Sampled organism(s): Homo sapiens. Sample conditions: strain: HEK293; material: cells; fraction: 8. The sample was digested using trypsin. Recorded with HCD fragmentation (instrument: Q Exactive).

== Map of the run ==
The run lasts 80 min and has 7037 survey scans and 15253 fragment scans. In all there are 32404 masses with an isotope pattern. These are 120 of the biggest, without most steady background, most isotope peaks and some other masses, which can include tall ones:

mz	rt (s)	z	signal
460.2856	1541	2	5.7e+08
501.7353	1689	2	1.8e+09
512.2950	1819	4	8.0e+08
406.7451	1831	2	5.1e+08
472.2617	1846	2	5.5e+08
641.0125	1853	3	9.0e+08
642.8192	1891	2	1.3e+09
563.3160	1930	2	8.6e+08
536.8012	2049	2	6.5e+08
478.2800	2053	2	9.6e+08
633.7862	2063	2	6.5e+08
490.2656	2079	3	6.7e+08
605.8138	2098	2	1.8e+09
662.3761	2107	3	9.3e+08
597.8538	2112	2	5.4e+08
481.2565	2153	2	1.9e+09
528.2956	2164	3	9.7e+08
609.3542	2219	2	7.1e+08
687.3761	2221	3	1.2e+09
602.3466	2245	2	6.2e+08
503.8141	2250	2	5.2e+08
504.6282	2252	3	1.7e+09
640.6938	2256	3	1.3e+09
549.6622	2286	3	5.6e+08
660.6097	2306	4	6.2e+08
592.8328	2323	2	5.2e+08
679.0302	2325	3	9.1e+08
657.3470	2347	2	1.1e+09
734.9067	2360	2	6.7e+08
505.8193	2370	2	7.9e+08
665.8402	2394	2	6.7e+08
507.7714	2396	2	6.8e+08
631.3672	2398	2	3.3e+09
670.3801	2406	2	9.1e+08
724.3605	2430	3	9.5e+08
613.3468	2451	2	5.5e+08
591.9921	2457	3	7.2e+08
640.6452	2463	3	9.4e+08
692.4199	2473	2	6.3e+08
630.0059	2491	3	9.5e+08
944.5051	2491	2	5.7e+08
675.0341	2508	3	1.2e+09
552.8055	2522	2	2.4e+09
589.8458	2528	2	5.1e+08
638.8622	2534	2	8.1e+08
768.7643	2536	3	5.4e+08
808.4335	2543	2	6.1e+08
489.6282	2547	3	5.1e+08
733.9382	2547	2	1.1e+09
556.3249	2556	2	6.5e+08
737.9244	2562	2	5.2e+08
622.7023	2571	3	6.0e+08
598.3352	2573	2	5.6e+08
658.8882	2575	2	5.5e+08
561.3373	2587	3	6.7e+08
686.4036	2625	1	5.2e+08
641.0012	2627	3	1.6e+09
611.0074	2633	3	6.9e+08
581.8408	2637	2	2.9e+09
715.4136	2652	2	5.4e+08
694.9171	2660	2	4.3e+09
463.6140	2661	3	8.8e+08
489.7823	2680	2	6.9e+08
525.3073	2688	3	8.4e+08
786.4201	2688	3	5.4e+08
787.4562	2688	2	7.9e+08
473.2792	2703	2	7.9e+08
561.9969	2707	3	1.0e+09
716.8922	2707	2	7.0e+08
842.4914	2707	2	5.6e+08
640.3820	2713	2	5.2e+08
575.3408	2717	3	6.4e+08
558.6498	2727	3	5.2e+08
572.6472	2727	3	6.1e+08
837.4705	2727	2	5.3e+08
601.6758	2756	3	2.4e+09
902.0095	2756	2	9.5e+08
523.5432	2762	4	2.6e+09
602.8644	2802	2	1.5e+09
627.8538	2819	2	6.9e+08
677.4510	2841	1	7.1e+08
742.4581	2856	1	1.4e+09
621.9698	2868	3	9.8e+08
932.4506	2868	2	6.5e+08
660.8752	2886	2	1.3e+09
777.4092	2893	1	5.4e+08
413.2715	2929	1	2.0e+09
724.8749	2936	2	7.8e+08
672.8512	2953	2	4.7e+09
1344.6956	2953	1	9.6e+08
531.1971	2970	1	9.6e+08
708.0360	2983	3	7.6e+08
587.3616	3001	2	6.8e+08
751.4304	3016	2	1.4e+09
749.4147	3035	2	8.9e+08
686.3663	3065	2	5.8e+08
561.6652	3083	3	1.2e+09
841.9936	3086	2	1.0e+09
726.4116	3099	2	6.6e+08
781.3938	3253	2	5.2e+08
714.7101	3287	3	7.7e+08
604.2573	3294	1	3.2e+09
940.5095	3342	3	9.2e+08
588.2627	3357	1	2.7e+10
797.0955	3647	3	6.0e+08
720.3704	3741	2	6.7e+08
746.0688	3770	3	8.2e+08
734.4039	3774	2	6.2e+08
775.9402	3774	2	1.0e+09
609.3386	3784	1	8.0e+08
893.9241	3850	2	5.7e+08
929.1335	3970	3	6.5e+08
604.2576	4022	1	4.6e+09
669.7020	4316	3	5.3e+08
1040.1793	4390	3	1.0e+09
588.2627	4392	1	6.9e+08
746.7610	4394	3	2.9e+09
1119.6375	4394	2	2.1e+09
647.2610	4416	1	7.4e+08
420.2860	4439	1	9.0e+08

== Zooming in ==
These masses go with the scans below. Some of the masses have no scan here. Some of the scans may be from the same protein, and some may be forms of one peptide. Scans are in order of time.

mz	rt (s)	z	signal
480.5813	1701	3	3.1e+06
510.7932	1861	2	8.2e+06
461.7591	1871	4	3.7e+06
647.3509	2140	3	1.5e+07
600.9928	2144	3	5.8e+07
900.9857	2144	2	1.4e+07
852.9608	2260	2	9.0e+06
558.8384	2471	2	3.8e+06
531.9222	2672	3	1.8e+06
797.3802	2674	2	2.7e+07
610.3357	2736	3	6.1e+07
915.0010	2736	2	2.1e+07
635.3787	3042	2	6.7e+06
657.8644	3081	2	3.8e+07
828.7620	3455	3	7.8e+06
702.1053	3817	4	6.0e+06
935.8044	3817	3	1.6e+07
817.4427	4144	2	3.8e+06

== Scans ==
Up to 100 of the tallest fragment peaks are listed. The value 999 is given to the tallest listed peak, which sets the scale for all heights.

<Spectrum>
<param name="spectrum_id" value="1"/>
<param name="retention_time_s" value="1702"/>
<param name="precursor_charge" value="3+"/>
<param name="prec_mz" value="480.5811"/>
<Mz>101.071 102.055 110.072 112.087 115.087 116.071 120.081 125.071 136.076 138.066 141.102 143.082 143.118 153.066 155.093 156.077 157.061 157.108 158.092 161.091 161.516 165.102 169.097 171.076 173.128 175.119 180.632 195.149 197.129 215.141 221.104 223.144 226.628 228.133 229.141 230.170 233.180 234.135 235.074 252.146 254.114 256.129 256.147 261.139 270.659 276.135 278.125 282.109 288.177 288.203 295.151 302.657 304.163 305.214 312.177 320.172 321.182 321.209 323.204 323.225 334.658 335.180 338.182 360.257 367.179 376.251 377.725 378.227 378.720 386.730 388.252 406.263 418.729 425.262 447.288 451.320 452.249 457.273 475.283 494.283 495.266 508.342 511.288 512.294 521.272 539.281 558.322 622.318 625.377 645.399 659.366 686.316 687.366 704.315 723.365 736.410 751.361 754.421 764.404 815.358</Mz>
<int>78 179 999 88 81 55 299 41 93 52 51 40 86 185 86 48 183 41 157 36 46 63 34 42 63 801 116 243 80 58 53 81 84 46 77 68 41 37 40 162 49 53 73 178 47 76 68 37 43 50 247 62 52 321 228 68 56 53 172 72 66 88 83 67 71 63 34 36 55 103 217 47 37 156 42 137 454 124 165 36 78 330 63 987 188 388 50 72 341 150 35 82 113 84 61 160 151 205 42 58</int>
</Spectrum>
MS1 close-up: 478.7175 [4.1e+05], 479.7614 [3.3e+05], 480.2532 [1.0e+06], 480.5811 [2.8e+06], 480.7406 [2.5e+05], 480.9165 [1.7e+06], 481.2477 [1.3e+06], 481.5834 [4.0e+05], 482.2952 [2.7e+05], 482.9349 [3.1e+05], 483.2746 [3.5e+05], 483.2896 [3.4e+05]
Fragment matches: 175.119 y1; 312.177 y2; 425.262 y3; 512.294 y4; 625.377 y5; 754.421 y6; 252.146 y6+++; 452.249 b1; 539.281 b2; 686.316 b3; 815.358 b4; 157.108 y1-H2O; 158.092 y1-NH3; 295.151 y2-NH3; 494.283 y4-H2O; 495.266 y4-NH3; 736.410 y6-H2O; 475.283 b2-CH4SO; 521.272 b2-H2O; 622.318 b3-CH4SO; 751.361 b4-CH4SO; 511.288 a2; 235.074 int. SM(ox); 320.172 int. SIH-H2O; 338.182 int. SIH; 102.055 imm. E; 110.072 imm. H; 112.087 imm. R-NH3; 305.214 whole tag
Peptide matches:
1. (tmtpro)-M(ox)SM(ox)EISIHR, 99%
Protein: Serine/threonine-protein kinase PLK1 (PLK1, P53350)

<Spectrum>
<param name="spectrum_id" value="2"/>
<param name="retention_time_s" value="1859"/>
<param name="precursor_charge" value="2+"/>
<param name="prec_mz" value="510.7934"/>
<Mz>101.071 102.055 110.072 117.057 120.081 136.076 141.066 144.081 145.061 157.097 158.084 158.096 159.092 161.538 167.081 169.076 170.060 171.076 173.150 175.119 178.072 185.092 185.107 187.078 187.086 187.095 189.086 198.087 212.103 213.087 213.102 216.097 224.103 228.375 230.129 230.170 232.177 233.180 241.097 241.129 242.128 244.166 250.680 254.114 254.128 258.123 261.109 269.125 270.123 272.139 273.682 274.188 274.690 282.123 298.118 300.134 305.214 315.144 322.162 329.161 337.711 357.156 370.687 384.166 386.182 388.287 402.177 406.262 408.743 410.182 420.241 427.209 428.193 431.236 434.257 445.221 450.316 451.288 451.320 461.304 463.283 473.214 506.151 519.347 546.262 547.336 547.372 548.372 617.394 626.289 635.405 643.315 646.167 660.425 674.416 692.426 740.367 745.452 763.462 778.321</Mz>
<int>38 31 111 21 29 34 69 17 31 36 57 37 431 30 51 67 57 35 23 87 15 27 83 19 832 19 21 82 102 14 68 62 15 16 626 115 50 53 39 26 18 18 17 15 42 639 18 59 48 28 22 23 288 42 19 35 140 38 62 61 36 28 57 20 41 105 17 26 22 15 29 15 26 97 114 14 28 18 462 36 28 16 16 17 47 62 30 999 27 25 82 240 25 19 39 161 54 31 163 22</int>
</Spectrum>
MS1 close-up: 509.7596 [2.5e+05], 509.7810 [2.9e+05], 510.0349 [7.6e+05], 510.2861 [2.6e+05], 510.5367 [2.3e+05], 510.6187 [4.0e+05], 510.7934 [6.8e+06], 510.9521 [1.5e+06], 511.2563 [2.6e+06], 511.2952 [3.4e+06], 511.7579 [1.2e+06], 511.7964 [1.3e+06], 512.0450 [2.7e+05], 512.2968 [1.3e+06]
Fragment matches: 451.320 y1; 548.372 y2; 635.405 y3; 692.426 y4; 763.462 y5; 258.123 b2; 329.161 b3; 386.182 b4; 473.214 b5; 617.394 y3-H2O; 674.416 y4-H2O; 337.711 y4-H2O++; 745.452 y5-H2O; 230.129 a2; 445.221 a5; 145.061 int. GS; 157.097 int. SP-CO; 167.081 int. SP-H2O; 185.092 int. SP; 198.087 int. AGS-H2O; 216.097 int. AGS; 315.144 int. WAG; 402.177 int. WAGS; 159.092 imm. W; 305.214 whole tag
Peptide matches:
1. AWAGSPK(tmtpro), 95%
Protein: D-3-phosphoglycerate dehydrogenase (PHGDH, O43175)

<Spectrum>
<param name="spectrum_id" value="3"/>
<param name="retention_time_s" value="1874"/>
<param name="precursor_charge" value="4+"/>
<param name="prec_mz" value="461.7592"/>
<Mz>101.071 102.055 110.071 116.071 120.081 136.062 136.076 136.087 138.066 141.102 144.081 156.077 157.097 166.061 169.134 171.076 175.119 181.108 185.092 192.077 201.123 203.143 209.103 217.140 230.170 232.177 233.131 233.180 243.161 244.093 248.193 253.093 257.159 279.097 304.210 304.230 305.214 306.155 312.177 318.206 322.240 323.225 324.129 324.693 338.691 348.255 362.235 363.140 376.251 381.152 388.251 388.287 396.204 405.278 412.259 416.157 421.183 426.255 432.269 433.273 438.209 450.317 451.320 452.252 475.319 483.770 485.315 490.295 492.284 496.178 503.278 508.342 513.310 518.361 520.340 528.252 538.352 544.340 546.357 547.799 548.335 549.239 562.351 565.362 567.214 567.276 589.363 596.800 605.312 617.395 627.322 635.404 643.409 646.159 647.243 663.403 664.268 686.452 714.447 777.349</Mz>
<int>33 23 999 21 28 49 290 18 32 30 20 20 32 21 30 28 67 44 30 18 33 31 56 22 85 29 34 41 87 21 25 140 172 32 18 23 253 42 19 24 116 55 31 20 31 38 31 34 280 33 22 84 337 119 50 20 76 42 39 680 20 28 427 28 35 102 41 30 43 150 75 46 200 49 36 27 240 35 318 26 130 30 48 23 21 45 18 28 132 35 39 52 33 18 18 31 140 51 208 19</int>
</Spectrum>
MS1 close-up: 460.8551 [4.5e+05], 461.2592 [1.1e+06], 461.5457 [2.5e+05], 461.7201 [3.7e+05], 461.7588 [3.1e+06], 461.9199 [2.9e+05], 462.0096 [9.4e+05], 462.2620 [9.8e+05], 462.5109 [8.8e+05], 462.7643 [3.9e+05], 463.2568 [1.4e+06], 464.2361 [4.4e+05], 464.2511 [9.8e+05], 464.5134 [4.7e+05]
Fragment matches: 451.320 y1; 538.352 y2; 635.404 y3; 318.206 y3++; 433.273 b1; 546.357 b2; 643.409 b3; 714.447 b4; 426.255 b5++; 483.770 b6++; 547.799 b7++; 605.312 b8++; 520.340 y2-H2O; 617.395 y3-H2O; 596.800 b8-NH3++; 405.278 a1; 518.361 a2; 686.452 a4; 157.097 int. PS-CO; 181.108 int. AH-CO; 185.092 int. PS; 209.103 int. AH; 244.093 int. DQ; 253.093 int. HD; 306.155 int. PAH; 324.129 int. AHD; 381.152 int. HDQ; 421.183 int. PAHD; 496.178 int. HDQD; 549.239 int. PAHDQ; 664.268 int. PAHDQD; 101.071 imm. Q; 110.071 imm. H; 305.214 whole tag
Peptide matches:
1. (tmtpro)-QLPAHDQDPSK(tmtpro), 99%
Protein: Testin (TES, Q9UGI8)

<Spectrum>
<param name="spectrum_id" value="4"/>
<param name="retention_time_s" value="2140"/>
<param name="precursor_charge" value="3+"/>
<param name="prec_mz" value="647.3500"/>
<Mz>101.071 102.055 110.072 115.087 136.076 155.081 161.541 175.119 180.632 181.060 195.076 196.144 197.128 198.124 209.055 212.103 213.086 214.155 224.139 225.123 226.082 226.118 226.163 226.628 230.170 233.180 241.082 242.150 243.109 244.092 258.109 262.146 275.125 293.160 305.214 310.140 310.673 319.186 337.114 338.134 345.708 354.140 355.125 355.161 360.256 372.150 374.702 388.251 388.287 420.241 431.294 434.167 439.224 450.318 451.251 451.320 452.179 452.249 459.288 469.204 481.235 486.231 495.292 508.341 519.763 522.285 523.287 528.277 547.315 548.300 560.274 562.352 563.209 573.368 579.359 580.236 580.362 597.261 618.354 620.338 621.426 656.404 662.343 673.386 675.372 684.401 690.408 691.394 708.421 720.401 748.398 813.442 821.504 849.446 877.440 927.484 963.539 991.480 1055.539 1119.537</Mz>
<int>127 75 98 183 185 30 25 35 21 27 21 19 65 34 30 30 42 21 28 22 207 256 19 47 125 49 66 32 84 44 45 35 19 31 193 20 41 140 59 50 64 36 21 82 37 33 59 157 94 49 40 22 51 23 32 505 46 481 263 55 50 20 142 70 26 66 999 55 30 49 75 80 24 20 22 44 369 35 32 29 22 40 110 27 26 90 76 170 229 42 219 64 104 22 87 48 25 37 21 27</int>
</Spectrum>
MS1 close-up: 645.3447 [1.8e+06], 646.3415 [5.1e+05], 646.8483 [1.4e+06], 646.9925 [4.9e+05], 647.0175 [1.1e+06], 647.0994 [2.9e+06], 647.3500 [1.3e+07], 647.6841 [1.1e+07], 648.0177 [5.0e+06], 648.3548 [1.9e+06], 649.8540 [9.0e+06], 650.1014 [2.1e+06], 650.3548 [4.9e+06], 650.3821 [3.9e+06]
Fragment matches: 451.320 y1; 226.163 y1++; 580.362 y2; 708.421 y3; 821.504 y4; 452.249 b1; 523.287 b2; 620.338 b3; 748.398 b4; 877.440 b5; 991.480 b6; 1119.537 b7; 562.352 y2-H2O; 690.408 y3-H2O; 691.394 y3-NH3; 345.708 y3-H2O++; 459.288 b2-CH4SO; 684.401 b4-CH4SO; 813.442 b5-CH4SO; 927.484 b6-CH4SO; 1055.539 b7-CH4SO; 495.292 a2; 720.401 a4; 849.446 a5; 198.124 int. PQ-CO; 214.155 int. QL-CO; 226.082 int. EN-H2O; 226.118 int. PQ; 242.150 int. QL; 243.109 int. NQ; 244.092 int. EN; 258.109 int. QE; 354.140 int. QEN-H2O; 355.161 int. PQE; 372.150 int. QEN; 469.204 int. PQEN; 597.261 int. PQENQ; 101.071 imm. Q; 102.055 imm. E; 305.214 whole tag
Peptide matches:
1. (tmtpro)-M(ox)APQENQLQEK(tmtpro), 99%
Protein: DNA repair protein XRCC4 (XRCC4, Q13426)

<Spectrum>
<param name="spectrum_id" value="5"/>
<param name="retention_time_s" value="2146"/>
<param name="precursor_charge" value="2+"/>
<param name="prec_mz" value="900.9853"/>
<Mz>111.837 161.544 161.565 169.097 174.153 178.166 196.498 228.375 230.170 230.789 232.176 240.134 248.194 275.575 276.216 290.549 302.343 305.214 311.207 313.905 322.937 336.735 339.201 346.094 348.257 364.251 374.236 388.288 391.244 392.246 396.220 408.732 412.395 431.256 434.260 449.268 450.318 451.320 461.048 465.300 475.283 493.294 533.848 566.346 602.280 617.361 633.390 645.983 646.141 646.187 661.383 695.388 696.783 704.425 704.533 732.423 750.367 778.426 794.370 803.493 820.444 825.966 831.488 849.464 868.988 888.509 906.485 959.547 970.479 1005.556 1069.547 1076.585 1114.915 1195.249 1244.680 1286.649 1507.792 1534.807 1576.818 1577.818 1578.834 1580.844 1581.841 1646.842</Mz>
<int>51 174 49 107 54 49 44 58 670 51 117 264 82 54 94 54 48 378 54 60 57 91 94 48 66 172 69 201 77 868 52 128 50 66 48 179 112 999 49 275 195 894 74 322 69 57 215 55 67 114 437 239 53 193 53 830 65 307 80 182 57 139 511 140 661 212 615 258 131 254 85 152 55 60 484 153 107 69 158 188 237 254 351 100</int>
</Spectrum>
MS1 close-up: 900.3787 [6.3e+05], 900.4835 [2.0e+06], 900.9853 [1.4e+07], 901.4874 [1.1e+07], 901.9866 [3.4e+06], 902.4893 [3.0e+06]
Fragment matches: 451.320 y1; 566.346 y2; 695.388 y3; 970.479 y6; 1069.547 y7; 392.246 b1; 493.294 b2; 661.383 b4; 732.423 b5; 831.488 b6; 888.509 b7; 959.547 b8; 778.426 y4-CH4SO; 849.464 y5-CH4SO; 906.485 y6-CH4SO; 1005.556 y7-CH4SO; 1076.585 y8-CH4SO; 1244.680 y10-CH4SO; 475.283 b2-H2O; 1286.649 b11-CH4SO; 364.251 a1; 465.300 a2; 633.390 a4; 704.425 a5; 803.493 a6; 868.988 prec-CH4SO++; 240.134 int. PAA; 339.201 int. PAAV; 396.220 int. PAAVG; 305.214 whole tag
Peptide matches:
1. (tmtpro)-STPAAVGAM(ox)EDK(tmtpro), 99%
Protein: Testin (TES, Q9UGI8)

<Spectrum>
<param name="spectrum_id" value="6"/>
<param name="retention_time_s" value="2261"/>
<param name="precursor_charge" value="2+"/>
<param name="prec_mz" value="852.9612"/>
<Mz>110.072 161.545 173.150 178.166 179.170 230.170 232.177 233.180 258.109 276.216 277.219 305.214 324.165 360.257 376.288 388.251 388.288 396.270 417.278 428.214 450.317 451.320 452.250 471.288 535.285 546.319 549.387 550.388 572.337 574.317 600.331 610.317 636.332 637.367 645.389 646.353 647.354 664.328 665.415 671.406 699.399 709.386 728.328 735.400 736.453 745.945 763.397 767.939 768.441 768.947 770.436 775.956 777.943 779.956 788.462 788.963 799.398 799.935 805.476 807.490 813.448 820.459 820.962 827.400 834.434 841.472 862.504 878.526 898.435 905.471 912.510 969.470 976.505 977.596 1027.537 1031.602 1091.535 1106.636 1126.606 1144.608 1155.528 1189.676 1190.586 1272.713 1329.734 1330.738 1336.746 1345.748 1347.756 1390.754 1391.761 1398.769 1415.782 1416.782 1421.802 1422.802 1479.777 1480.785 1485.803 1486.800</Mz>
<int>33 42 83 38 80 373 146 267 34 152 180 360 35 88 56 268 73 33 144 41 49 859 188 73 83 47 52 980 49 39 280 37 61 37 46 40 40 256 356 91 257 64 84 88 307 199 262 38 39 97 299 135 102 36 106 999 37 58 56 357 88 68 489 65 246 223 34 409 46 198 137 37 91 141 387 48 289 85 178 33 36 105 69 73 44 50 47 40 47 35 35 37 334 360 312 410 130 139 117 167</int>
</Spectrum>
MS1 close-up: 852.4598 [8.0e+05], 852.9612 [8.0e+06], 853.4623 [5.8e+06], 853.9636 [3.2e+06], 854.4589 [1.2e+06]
Fragment matches: 451.320 y1; 550.388 y2; 665.415 y3; 736.453 y4; 807.490 y5; 878.526 y6; 977.596 y7; 1106.636 y8; 452.250 b1; 728.328 b3; 827.400 b4; 898.435 b5; 969.470 b6; 1155.528 b8; 1189.676 y9-CH4SO; 535.285 b2-CH4SO; 664.328 b3-CH4SO; 763.397 b4-CH4SO; 834.434 b5-CH4SO; 905.471 b6-CH4SO; 976.505 b7-CH4SO; 1091.535 b8-CH4SO; 799.398 a4; 820.962 prec-CH4SO++; 258.109 int. AAD; 305.214 whole tag
Peptide matches:
1. (tmtpro)-M(ox)M(ox)EVAAADVK(tmtpro), 99%
Protein: Cytosolic non-specific dipeptidase (CNDP2, Q96KP4)

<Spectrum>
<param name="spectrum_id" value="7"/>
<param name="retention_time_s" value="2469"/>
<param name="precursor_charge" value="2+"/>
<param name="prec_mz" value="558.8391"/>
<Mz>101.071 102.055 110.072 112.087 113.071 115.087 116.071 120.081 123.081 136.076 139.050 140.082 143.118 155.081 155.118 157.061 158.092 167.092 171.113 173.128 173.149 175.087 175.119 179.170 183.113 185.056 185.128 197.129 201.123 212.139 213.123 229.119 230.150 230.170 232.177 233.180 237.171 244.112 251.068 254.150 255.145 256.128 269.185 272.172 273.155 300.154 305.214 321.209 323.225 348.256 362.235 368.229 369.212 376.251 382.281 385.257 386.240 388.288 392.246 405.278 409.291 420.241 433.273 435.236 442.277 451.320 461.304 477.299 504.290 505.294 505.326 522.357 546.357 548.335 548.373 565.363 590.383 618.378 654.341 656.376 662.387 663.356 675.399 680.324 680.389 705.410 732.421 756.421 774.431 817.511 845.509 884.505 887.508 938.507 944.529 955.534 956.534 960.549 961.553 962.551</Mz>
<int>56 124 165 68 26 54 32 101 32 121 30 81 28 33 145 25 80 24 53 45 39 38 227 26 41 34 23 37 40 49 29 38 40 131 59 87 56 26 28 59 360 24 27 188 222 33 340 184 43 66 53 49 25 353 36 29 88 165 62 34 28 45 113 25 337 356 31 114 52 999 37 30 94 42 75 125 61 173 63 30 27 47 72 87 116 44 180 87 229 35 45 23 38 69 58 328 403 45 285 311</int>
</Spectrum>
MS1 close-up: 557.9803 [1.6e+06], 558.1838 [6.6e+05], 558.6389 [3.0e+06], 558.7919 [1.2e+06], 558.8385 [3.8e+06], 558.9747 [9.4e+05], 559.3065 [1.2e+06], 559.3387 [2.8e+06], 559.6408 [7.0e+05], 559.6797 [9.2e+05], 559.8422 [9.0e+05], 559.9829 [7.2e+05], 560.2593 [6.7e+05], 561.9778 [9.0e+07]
Fragment matches: 175.119 y1; 272.172 y2; 385.257 y3; 442.277 y4; 362.235 b1; 433.273 b2; 546.357 b3; 675.399 b4; 732.421 b5; 845.509 b6; 158.092 y1-NH3; 255.145 y2-NH3; 368.229 y3-NH3; 405.278 a2; 817.511 a6; 102.055 imm. E; 112.087 imm. R-NH3; 305.214 whole tag
Peptide matches:
1. (tmtpro)-GALEGLPR, 90%

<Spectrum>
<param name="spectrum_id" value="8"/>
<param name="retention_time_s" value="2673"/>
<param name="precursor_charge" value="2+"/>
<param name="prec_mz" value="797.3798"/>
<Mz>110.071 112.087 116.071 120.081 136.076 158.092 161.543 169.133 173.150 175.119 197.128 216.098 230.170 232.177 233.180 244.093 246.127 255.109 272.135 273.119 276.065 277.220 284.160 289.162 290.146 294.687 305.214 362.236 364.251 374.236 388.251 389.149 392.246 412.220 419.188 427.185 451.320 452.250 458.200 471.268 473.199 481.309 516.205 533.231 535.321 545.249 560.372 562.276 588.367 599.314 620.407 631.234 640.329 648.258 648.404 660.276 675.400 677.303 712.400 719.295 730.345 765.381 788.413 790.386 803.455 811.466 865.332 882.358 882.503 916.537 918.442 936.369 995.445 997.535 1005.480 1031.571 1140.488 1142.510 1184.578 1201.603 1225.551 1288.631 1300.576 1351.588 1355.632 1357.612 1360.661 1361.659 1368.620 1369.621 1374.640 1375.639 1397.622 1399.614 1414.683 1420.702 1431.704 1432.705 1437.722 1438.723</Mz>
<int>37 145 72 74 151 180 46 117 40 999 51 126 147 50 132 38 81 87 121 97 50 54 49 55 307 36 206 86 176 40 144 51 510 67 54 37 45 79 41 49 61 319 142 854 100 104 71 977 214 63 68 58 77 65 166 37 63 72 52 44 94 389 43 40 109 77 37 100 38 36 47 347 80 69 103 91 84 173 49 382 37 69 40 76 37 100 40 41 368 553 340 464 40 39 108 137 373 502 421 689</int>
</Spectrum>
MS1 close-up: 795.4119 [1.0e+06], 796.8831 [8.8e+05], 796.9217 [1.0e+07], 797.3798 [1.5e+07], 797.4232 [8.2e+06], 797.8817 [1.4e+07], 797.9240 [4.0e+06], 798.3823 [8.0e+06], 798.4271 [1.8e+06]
Fragment matches: 175.119 y1; 290.146 y2; 419.188 y3; 533.231 y4; 648.258 y5; 719.295 y6; 882.358 y7; 995.445 y8; 1142.510 y9; 452.250 b1; 599.314 b2; 712.400 b3; 158.092 y1-NH3; 272.135 y2-H2O; 273.119 y2-NH3; 516.205 y4-NH3; 631.234 y5-NH3; 865.332 y7-NH3; 535.321 b2-CH4SO; 648.404 b3-CH4SO; 811.466 b4-CH4SO; 882.503 b5-CH4SO; 997.535 b6-CH4SO; 765.381 prec-CH4SO++; 112.087 imm. R-NH3; 120.081 imm. F; 136.076 imm. Y; 305.214 whole tag
Peptide matches:
1. (tmtpro)-M(ox)FLYADNEDR, 99%
Protein: Vacuolar protein sorting-associated protein VTA1 homolog (VTA1, Q9NP79)
Another precursor seems to contribute: (tmtpro)-SPVSQLDC(cam)LNR, charge 2, m/z 796.92; its peaks: 289.162 y2; 562.276 y4; 588.367 b3; 675.400 b4; 677.303 y5; 790.386 y6; 803.455 b5; 916.537 b6; 918.442 y7; 1005.480 y8; 1031.571 b7; 1201.603 y10

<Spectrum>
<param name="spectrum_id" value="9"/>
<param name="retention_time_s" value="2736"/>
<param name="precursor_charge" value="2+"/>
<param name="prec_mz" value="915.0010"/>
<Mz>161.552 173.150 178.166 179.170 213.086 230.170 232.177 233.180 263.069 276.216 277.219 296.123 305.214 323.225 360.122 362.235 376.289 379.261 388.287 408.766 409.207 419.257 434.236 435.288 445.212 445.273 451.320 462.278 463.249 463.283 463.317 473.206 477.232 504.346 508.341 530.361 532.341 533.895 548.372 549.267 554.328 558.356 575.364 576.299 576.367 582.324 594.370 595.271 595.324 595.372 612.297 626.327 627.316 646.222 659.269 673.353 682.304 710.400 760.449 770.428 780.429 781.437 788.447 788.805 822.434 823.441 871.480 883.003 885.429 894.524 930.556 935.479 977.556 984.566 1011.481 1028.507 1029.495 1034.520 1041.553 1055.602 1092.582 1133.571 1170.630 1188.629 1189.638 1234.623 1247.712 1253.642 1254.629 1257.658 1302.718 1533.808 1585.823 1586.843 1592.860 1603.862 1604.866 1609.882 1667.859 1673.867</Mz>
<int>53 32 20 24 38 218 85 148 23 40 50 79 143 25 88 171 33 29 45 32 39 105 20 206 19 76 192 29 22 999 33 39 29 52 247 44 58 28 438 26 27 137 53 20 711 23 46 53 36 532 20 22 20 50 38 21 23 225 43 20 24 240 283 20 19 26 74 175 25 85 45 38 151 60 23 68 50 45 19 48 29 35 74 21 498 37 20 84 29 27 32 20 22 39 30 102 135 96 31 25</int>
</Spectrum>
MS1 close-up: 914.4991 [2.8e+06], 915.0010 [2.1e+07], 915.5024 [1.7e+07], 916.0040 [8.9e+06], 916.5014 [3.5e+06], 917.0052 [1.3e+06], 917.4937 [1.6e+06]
Fragment matches: 451.320 y1; 508.341 y2; 595.372 y3; 710.400 y4; 781.437 y5; 894.524 y6; 1041.553 y7; 1253.642 y9; 627.316 y9++; 362.235 b1; 463.283 b2; 576.367 b3; 788.447 b5; 935.479 b6; 1234.623 b9; 977.556 y7-CH4SO; 1092.582 y8-CH4SO; 1189.638 y9-CH4SO; 595.324 y9-CH4SO++; 1302.718 y10-CH4SO; 445.273 b2-H2O; 558.356 b3-H2O; 871.480 b6-CH4SO; 984.566 b7-CH4SO; 1055.602 b8-CH4SO; 1170.630 b9-CH4SO; 1257.658 b10-CH4SO; 435.288 a2; 548.372 a3; 760.449 a5; 883.003 prec-CH4SO++; 213.086 int. PD; 263.069 int. DM(ox); 360.122 int. PDM(ox); 473.206 int. IPDM(ox); 659.269 int. PDM(ox)IAD; 305.214 whole tag
Peptide matches:
1. (tmtpro)-GTIPDM(ox)IADSGK(tmtpro), 99%
Protein: NEDD8-activating enzyme E1 regulatory subunit (NAE1, Q13564)

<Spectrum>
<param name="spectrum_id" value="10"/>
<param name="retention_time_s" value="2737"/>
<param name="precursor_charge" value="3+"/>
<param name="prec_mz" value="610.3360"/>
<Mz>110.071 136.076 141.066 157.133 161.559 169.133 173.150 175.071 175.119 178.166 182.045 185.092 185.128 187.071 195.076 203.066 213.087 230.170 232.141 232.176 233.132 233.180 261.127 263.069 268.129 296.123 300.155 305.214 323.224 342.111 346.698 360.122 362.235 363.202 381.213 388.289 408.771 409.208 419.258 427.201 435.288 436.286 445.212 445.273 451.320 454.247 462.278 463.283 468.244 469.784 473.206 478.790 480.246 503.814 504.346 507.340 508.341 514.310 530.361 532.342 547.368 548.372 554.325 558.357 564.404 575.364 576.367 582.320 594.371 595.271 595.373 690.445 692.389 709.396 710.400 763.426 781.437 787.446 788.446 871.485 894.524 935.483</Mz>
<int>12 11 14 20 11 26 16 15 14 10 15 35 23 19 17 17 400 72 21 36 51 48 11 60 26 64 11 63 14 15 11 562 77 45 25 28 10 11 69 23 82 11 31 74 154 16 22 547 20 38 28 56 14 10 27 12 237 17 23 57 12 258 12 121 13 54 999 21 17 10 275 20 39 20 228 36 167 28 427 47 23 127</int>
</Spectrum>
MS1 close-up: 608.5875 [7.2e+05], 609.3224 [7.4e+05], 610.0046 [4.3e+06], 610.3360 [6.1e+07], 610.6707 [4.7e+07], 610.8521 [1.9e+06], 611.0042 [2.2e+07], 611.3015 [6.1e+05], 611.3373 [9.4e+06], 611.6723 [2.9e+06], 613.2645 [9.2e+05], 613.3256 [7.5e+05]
The same neutral mass as scan 9, at another charge and at about the same time. The peaks in common include scan 9's b5, b6, y1, y2, y3, y4, y5 and y6.
Fragment matches: 451.320 y1; 508.341 y2; 595.373 y3; 710.400 y4; 781.437 y5; 894.524 y6; 362.235 b1; 463.283 b2; 576.367 b3; 788.446 b5; 935.483 b6; 692.389 y4-H2O; 346.698 y4-H2O++; 763.426 y5-H2O; 445.273 b2-H2O; 558.357 b3-H2O; 871.485 b6-CH4SO; 435.288 a2; 548.372 a3; 157.133 int. IA-CO; 175.071 int. DS-CO; 185.092 int. PD-CO; 185.128 int. IA; 187.071 int. AD; 203.066 int. DS; 213.087 int. PD; 233.132 int. M(ox)I-CO; 261.127 int. M(ox)I; 263.069 int. DM(ox); 300.155 int. IAD; 360.122 int. PDM(ox); 473.206 int. IPDM(ox); 305.214 whole tag
Peptide matches:
1. (tmtpro)-GTIPDM(ox)IADSGK(tmtpro), 99%
Protein: NEDD8-activating enzyme E1 regulatory subunit (NAE1, Q13564)

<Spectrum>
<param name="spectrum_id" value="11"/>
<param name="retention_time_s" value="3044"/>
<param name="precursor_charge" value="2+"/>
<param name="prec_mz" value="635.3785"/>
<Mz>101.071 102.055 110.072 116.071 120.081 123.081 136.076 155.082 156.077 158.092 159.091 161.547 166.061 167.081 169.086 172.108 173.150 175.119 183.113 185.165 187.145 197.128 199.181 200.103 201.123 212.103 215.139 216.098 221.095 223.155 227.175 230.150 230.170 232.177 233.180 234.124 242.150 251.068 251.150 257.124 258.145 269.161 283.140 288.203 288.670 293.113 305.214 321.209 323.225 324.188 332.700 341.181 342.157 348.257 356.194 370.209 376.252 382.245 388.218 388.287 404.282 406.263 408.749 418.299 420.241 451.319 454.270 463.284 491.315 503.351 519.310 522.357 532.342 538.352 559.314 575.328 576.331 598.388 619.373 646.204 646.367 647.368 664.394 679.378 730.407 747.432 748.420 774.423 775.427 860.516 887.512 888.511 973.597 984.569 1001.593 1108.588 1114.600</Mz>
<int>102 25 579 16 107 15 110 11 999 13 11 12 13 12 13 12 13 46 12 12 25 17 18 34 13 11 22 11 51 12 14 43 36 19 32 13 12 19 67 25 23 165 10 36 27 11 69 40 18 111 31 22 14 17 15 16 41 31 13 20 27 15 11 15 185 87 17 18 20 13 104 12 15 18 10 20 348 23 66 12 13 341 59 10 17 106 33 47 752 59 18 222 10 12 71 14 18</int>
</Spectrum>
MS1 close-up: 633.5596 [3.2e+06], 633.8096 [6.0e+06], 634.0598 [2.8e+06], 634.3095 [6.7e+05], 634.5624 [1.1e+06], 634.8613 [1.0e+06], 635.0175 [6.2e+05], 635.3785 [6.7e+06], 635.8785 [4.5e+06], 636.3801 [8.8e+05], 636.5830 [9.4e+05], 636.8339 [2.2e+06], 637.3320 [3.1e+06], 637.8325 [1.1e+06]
Fragment matches: 156.077 y1; 269.161 y2; 382.245 y3; 420.241 b1; 519.310 b2; 576.331 b3; 647.368 b4; 775.427 b5; 888.511 b6; 1001.593 b7; 251.150 y2-H2O; 984.569 b7-NH3; 491.315 a2; 619.373 a4; 747.432 a5; 860.516 a6; 973.597 a7; 172.108 int. AQ-CO; 199.181 int. IL-CO; 200.103 int. AQ; 227.175 int. IL; 242.150 int. QI; 257.124 int. GAQ; 356.194 int. VGAQ; 370.209 int. GAQI; 101.071 imm. Q; 110.072 imm. H; 305.214 whole tag
Peptide matches:
1. (tmtpro)-DVGAQILLH, 99%
Protein: Cytosolic non-specific dipeptidase (CNDP2, Q96KP4)

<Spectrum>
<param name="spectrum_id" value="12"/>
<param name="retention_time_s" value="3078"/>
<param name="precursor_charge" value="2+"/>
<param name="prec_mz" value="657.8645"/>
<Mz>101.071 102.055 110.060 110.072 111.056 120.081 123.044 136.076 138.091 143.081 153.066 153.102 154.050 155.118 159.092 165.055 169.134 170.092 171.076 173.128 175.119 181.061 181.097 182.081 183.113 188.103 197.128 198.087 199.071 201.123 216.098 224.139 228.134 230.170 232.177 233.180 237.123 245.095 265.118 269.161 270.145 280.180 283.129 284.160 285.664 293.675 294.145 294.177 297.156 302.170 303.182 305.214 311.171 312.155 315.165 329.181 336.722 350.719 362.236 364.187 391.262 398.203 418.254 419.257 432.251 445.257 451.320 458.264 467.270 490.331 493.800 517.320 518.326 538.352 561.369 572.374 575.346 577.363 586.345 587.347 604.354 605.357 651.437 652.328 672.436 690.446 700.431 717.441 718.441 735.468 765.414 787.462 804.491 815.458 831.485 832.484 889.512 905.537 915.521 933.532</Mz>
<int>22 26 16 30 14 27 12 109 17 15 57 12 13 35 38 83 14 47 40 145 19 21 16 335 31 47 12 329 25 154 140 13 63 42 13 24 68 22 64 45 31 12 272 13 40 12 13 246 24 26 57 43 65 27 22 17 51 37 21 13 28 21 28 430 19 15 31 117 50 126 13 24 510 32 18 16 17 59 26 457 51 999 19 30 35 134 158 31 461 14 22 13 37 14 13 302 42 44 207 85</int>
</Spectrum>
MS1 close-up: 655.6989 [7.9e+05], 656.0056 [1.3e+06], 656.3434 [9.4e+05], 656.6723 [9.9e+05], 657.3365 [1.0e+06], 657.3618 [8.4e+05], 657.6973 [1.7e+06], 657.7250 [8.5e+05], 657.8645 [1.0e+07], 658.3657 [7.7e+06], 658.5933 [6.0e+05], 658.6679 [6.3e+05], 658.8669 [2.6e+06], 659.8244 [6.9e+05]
Fragment matches: 182.081 y1; 283.129 y2; 419.257 b1; 518.326 b2; 605.357 b3; 718.441 b4; 832.484 b5; 933.532 b6; 265.118 y2-H2O; 364.187 y3-H2O; 587.347 b3-H2O; 700.431 b4-H2O; 815.458 b5-NH3; 915.521 b6-H2O; 391.262 a1; 490.331 a2; 577.363 a3; 690.446 a4; 804.491 a5; 905.537 a6; 173.128 int. SI-CO; 183.113 int. SI-H2O; 188.103 int. NT-CO; 198.087 int. NT-H2O; 201.123 int. SI; 216.098 int. NT; 228.134 int. IN; 284.160 int. TVT-H2O; 297.156 int. SIN-H2O; 302.170 int. TVT; 311.171 int. INT-H2O; 315.165 int. SIN; 329.181 int. INT; 136.076 imm. Y; 305.214 whole tag
Peptide matches:
1. (tmtpro)-NVSINTVTY, 99%
Protein: Testin (TES, Q9UGI8)

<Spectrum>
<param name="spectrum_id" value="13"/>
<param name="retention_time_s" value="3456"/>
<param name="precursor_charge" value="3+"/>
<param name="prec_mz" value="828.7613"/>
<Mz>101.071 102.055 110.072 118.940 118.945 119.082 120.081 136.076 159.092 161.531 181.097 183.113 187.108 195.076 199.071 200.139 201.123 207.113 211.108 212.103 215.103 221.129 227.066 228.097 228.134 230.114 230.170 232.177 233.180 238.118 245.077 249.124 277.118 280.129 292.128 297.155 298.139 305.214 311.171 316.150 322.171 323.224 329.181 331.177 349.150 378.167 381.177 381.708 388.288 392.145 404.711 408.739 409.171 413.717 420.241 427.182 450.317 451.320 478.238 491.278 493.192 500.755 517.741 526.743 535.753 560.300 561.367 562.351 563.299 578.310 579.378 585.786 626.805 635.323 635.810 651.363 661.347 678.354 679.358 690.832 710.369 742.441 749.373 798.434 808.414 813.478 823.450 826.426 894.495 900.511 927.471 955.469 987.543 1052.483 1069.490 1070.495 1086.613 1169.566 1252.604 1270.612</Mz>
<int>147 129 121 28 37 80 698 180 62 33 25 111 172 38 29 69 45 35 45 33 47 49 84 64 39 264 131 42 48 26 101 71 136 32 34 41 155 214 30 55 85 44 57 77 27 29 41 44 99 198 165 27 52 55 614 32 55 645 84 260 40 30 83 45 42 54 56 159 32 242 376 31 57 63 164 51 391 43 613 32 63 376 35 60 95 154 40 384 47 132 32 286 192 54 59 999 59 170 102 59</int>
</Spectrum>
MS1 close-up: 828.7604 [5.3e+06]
Fragment matches: 451.320 y1; 579.378 y2; 742.441 y3; 813.478 y4; 900.511 y5; 987.543 y6; 1086.613 y7; 420.241 b1; 491.278 b2; 578.310 b3; 679.358 b4; 826.426 b5; 955.469 b6; 1070.495 b7; 1169.566 b8; 1270.612 b9; 561.367 y2-H2O; 562.351 y2-NH3; 560.300 b3-H2O; 661.347 b4-H2O; 808.414 b5-H2O; 1052.483 b7-H2O; 1252.604 b9-H2O; 651.363 a4; 798.434 a5; 927.471 a6; 183.113 int. VT-H2O; 187.108 int. VS; 200.139 int. QV-CO; 201.123 int. VT; 212.103 int. TQ-H2O; 215.103 int. DV; 221.129 int. TF-CO; 227.066 int. ED-H2O; 228.134 int. QV; 230.114 int. TQ; 245.077 int. ED; 249.124 int. TF; 277.118 int. FE; 292.128 int. YQ; 298.139 int. DVT-H2O; 311.171 int. VTQ-H2O; 316.150 int. DVT; 329.181 int. VTQ; 378.167 int. TFE; 392.145 int. FED; 409.171 int. SSAY; 493.192 int. TFED; 101.071 imm. Q; 102.055 imm. E; 120.081 imm. F; 136.076 imm. Y; 305.214 whole tag
Peptide matches:
1. (tmtpro)-N(deam)ASTFEDVTQVSSAYQK(tmtpro), 99%
Protein: Src substrate cortactin (CTTN, Q14247)

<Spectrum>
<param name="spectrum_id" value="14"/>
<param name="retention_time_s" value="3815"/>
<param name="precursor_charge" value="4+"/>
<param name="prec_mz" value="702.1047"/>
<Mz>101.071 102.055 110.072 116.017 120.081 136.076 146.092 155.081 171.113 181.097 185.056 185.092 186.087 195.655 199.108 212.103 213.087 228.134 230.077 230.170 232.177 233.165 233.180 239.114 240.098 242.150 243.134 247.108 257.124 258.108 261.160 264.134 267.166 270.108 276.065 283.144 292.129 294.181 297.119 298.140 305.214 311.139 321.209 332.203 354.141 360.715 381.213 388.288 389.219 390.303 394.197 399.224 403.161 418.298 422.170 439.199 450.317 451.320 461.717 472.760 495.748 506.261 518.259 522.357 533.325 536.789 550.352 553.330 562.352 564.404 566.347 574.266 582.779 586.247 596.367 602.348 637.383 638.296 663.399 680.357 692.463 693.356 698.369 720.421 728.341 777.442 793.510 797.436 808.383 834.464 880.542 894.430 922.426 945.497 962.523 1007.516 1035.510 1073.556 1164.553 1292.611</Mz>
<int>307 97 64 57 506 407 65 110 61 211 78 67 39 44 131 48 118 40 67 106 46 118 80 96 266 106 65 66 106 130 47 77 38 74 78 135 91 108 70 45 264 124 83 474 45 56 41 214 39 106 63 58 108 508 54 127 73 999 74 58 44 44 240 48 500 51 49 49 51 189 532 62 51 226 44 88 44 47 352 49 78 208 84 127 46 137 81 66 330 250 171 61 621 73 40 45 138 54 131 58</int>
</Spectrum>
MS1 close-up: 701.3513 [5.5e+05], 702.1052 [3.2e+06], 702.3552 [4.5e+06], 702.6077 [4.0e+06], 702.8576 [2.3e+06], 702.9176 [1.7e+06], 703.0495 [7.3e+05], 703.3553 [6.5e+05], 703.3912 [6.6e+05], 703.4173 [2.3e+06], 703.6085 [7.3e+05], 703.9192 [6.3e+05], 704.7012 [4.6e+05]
Fragment matches: 451.320 y1; 566.347 y2; 663.399 y3; 332.203 y3++; 720.421 y4; 360.715 y4++; 777.442 y5; 834.464 y6; 962.523 y7; 418.298 b1; 533.325 b2; 693.356 b3; 808.383 b4; 922.426 b5; 1035.510 b6; 1164.553 b7; 1292.611 b8; 945.497 y7-NH3; 472.760 y7-H2O++; 1073.556 y8-NH3; 536.789 y8-H2O++; 390.303 a1; 894.430 a5; 1007.516 a6; 155.081 int. GP; 185.092 int. PD-CO; 186.087 int. QG; 212.103 int. GGP; 213.087 int. PD; 228.134 int. NL; 230.077 int. DN; 233.165 int. FI-CO; 240.098 int. EQ-H2O; 242.150 int. IQ; 243.134 int. LE; 257.124 int. QQ; 258.108 int. EQ; 261.160 int. FI; 264.134 int. QY-CO; 270.108 int. GPD; 276.065 int. DC(cam); 283.144 int. YF-CO; 292.129 int. QY; 311.139 int. YF; 389.219 int. FIQ; 439.199 int. QYF; 101.071 imm. Q; 102.055 imm. E; 120.081 imm. F; 136.076 imm. Y; 305.214 whole tag
Peptide matches:
1. (tmtpro)-IDC(cam)DNLEQYFIQQGGGPDK(tmtpro), 99%
Protein: ATP-dependent RNA helicase DDX1 (DDX1, Q92499)

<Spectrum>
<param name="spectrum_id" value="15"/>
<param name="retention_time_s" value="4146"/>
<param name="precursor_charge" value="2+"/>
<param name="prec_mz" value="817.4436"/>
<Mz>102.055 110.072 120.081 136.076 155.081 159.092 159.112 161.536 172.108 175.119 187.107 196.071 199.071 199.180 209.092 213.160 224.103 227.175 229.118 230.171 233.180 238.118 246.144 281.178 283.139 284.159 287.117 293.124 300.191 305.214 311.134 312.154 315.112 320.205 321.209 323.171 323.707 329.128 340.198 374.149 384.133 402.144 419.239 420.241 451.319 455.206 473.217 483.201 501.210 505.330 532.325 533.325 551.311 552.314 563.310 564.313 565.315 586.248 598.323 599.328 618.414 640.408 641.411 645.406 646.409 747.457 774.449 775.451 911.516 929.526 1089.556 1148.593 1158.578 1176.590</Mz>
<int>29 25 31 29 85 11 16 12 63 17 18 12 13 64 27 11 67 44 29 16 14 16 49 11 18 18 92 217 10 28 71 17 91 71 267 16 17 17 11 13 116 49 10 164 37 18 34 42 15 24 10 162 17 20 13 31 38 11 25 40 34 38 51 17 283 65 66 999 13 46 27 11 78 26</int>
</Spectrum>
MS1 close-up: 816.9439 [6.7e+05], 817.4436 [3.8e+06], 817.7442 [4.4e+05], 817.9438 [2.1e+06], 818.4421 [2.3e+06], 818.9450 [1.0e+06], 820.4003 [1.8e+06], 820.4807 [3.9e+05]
Fragment matches: 246.144 y2; 420.241 b1; 533.325 b2; 646.409 b3; 775.451 b4; 929.526 b6; 1089.556 b7; 1176.590 b8; 229.118 y2-NH3; 911.516 b6-H2O; 1158.578 b8-H2O; 505.330 a2; 618.414 a3; 747.457 a4; 1148.593 a8; 155.081 int. PG; 159.112 int. SV-CO; 187.107 int. SV; 199.180 int. LL-CO; 213.160 int. VL; 227.175 int. LL; 300.191 int. SVL; 315.112 int. PGC(cam); 402.144 int. PGC(cam)S; 501.210 int. PGC(cam)SV; 102.055 imm. E; 305.214 whole tag
Peptide matches:
1. (tmtpro)-DLLEPGC(cam)SVLLN, 99%
Protein: 26S proteasome regulatory subunit 4 (PSMC1, P62191)

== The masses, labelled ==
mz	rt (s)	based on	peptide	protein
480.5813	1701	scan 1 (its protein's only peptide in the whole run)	(tmtpro)-M(ox)SM(ox)EISIHR	PLK1 (rests on one peptide)
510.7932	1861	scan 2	AWAGSPK(tmtpro)	PHGDH
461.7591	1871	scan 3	(tmtpro)-QLPAHDQDPSK(tmtpro)	TES
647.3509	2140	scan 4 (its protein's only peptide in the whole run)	(tmtpro)-M(ox)APQENQLQEK(tmtpro)	XRCC4 (rests on one peptide)
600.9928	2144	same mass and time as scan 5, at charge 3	(tmtpro)-STPAAVGAM(ox)EDK(tmtpro)	TES
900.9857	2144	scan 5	(tmtpro)-STPAAVGAM(ox)EDK(tmtpro)	TES
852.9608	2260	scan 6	(tmtpro)-M(ox)M(ox)EVAAADVK(tmtpro)	CNDP2
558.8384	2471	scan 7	(tmtpro)-GALEGLPR	-
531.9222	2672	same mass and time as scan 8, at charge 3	(tmtpro)-M(ox)FLYADNEDR	VTA1
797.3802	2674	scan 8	(tmtpro)-M(ox)FLYADNEDR	VTA1
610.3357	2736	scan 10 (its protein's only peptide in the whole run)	(tmtpro)-GTIPDM(ox)IADSGK(tmtpro)	NAE1 (rests on one peptide)
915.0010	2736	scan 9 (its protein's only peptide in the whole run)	(tmtpro)-GTIPDM(ox)IADSGK(tmtpro)	NAE1 (rests on one peptide)
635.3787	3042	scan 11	(tmtpro)-DVGAQILLH	CNDP2
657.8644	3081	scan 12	(tmtpro)-NVSINTVTY	TES
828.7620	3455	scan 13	(tmtpro)-N(deam)ASTFEDVTQVSSAYQK(tmtpro)	CTTN
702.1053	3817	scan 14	(tmtpro)-IDC(cam)DNLEQYFIQQGGGPDK(tmtpro)	DDX1
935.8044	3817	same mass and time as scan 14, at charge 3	(tmtpro)-IDC(cam)DNLEQYFIQQGGGPDK(tmtpro)	DDX1
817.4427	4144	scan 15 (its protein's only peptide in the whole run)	(tmtpro)-DLLEPGC(cam)SVLLN	PSMC1 (rests on one peptide)

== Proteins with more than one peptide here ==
- Scans 3, 5 and 12: 3 peptides of Testin (TES, Q9UGI8). These scans cover residues 103-111, 153-163 and 214-225 of its 421 residues.
- Scans 6 and 11: 2 peptides of Cytosolic non-specific dipeptidase (CNDP2, Q96KP4). These scans cover residues 44-53 and 290-298 of its 475 residues.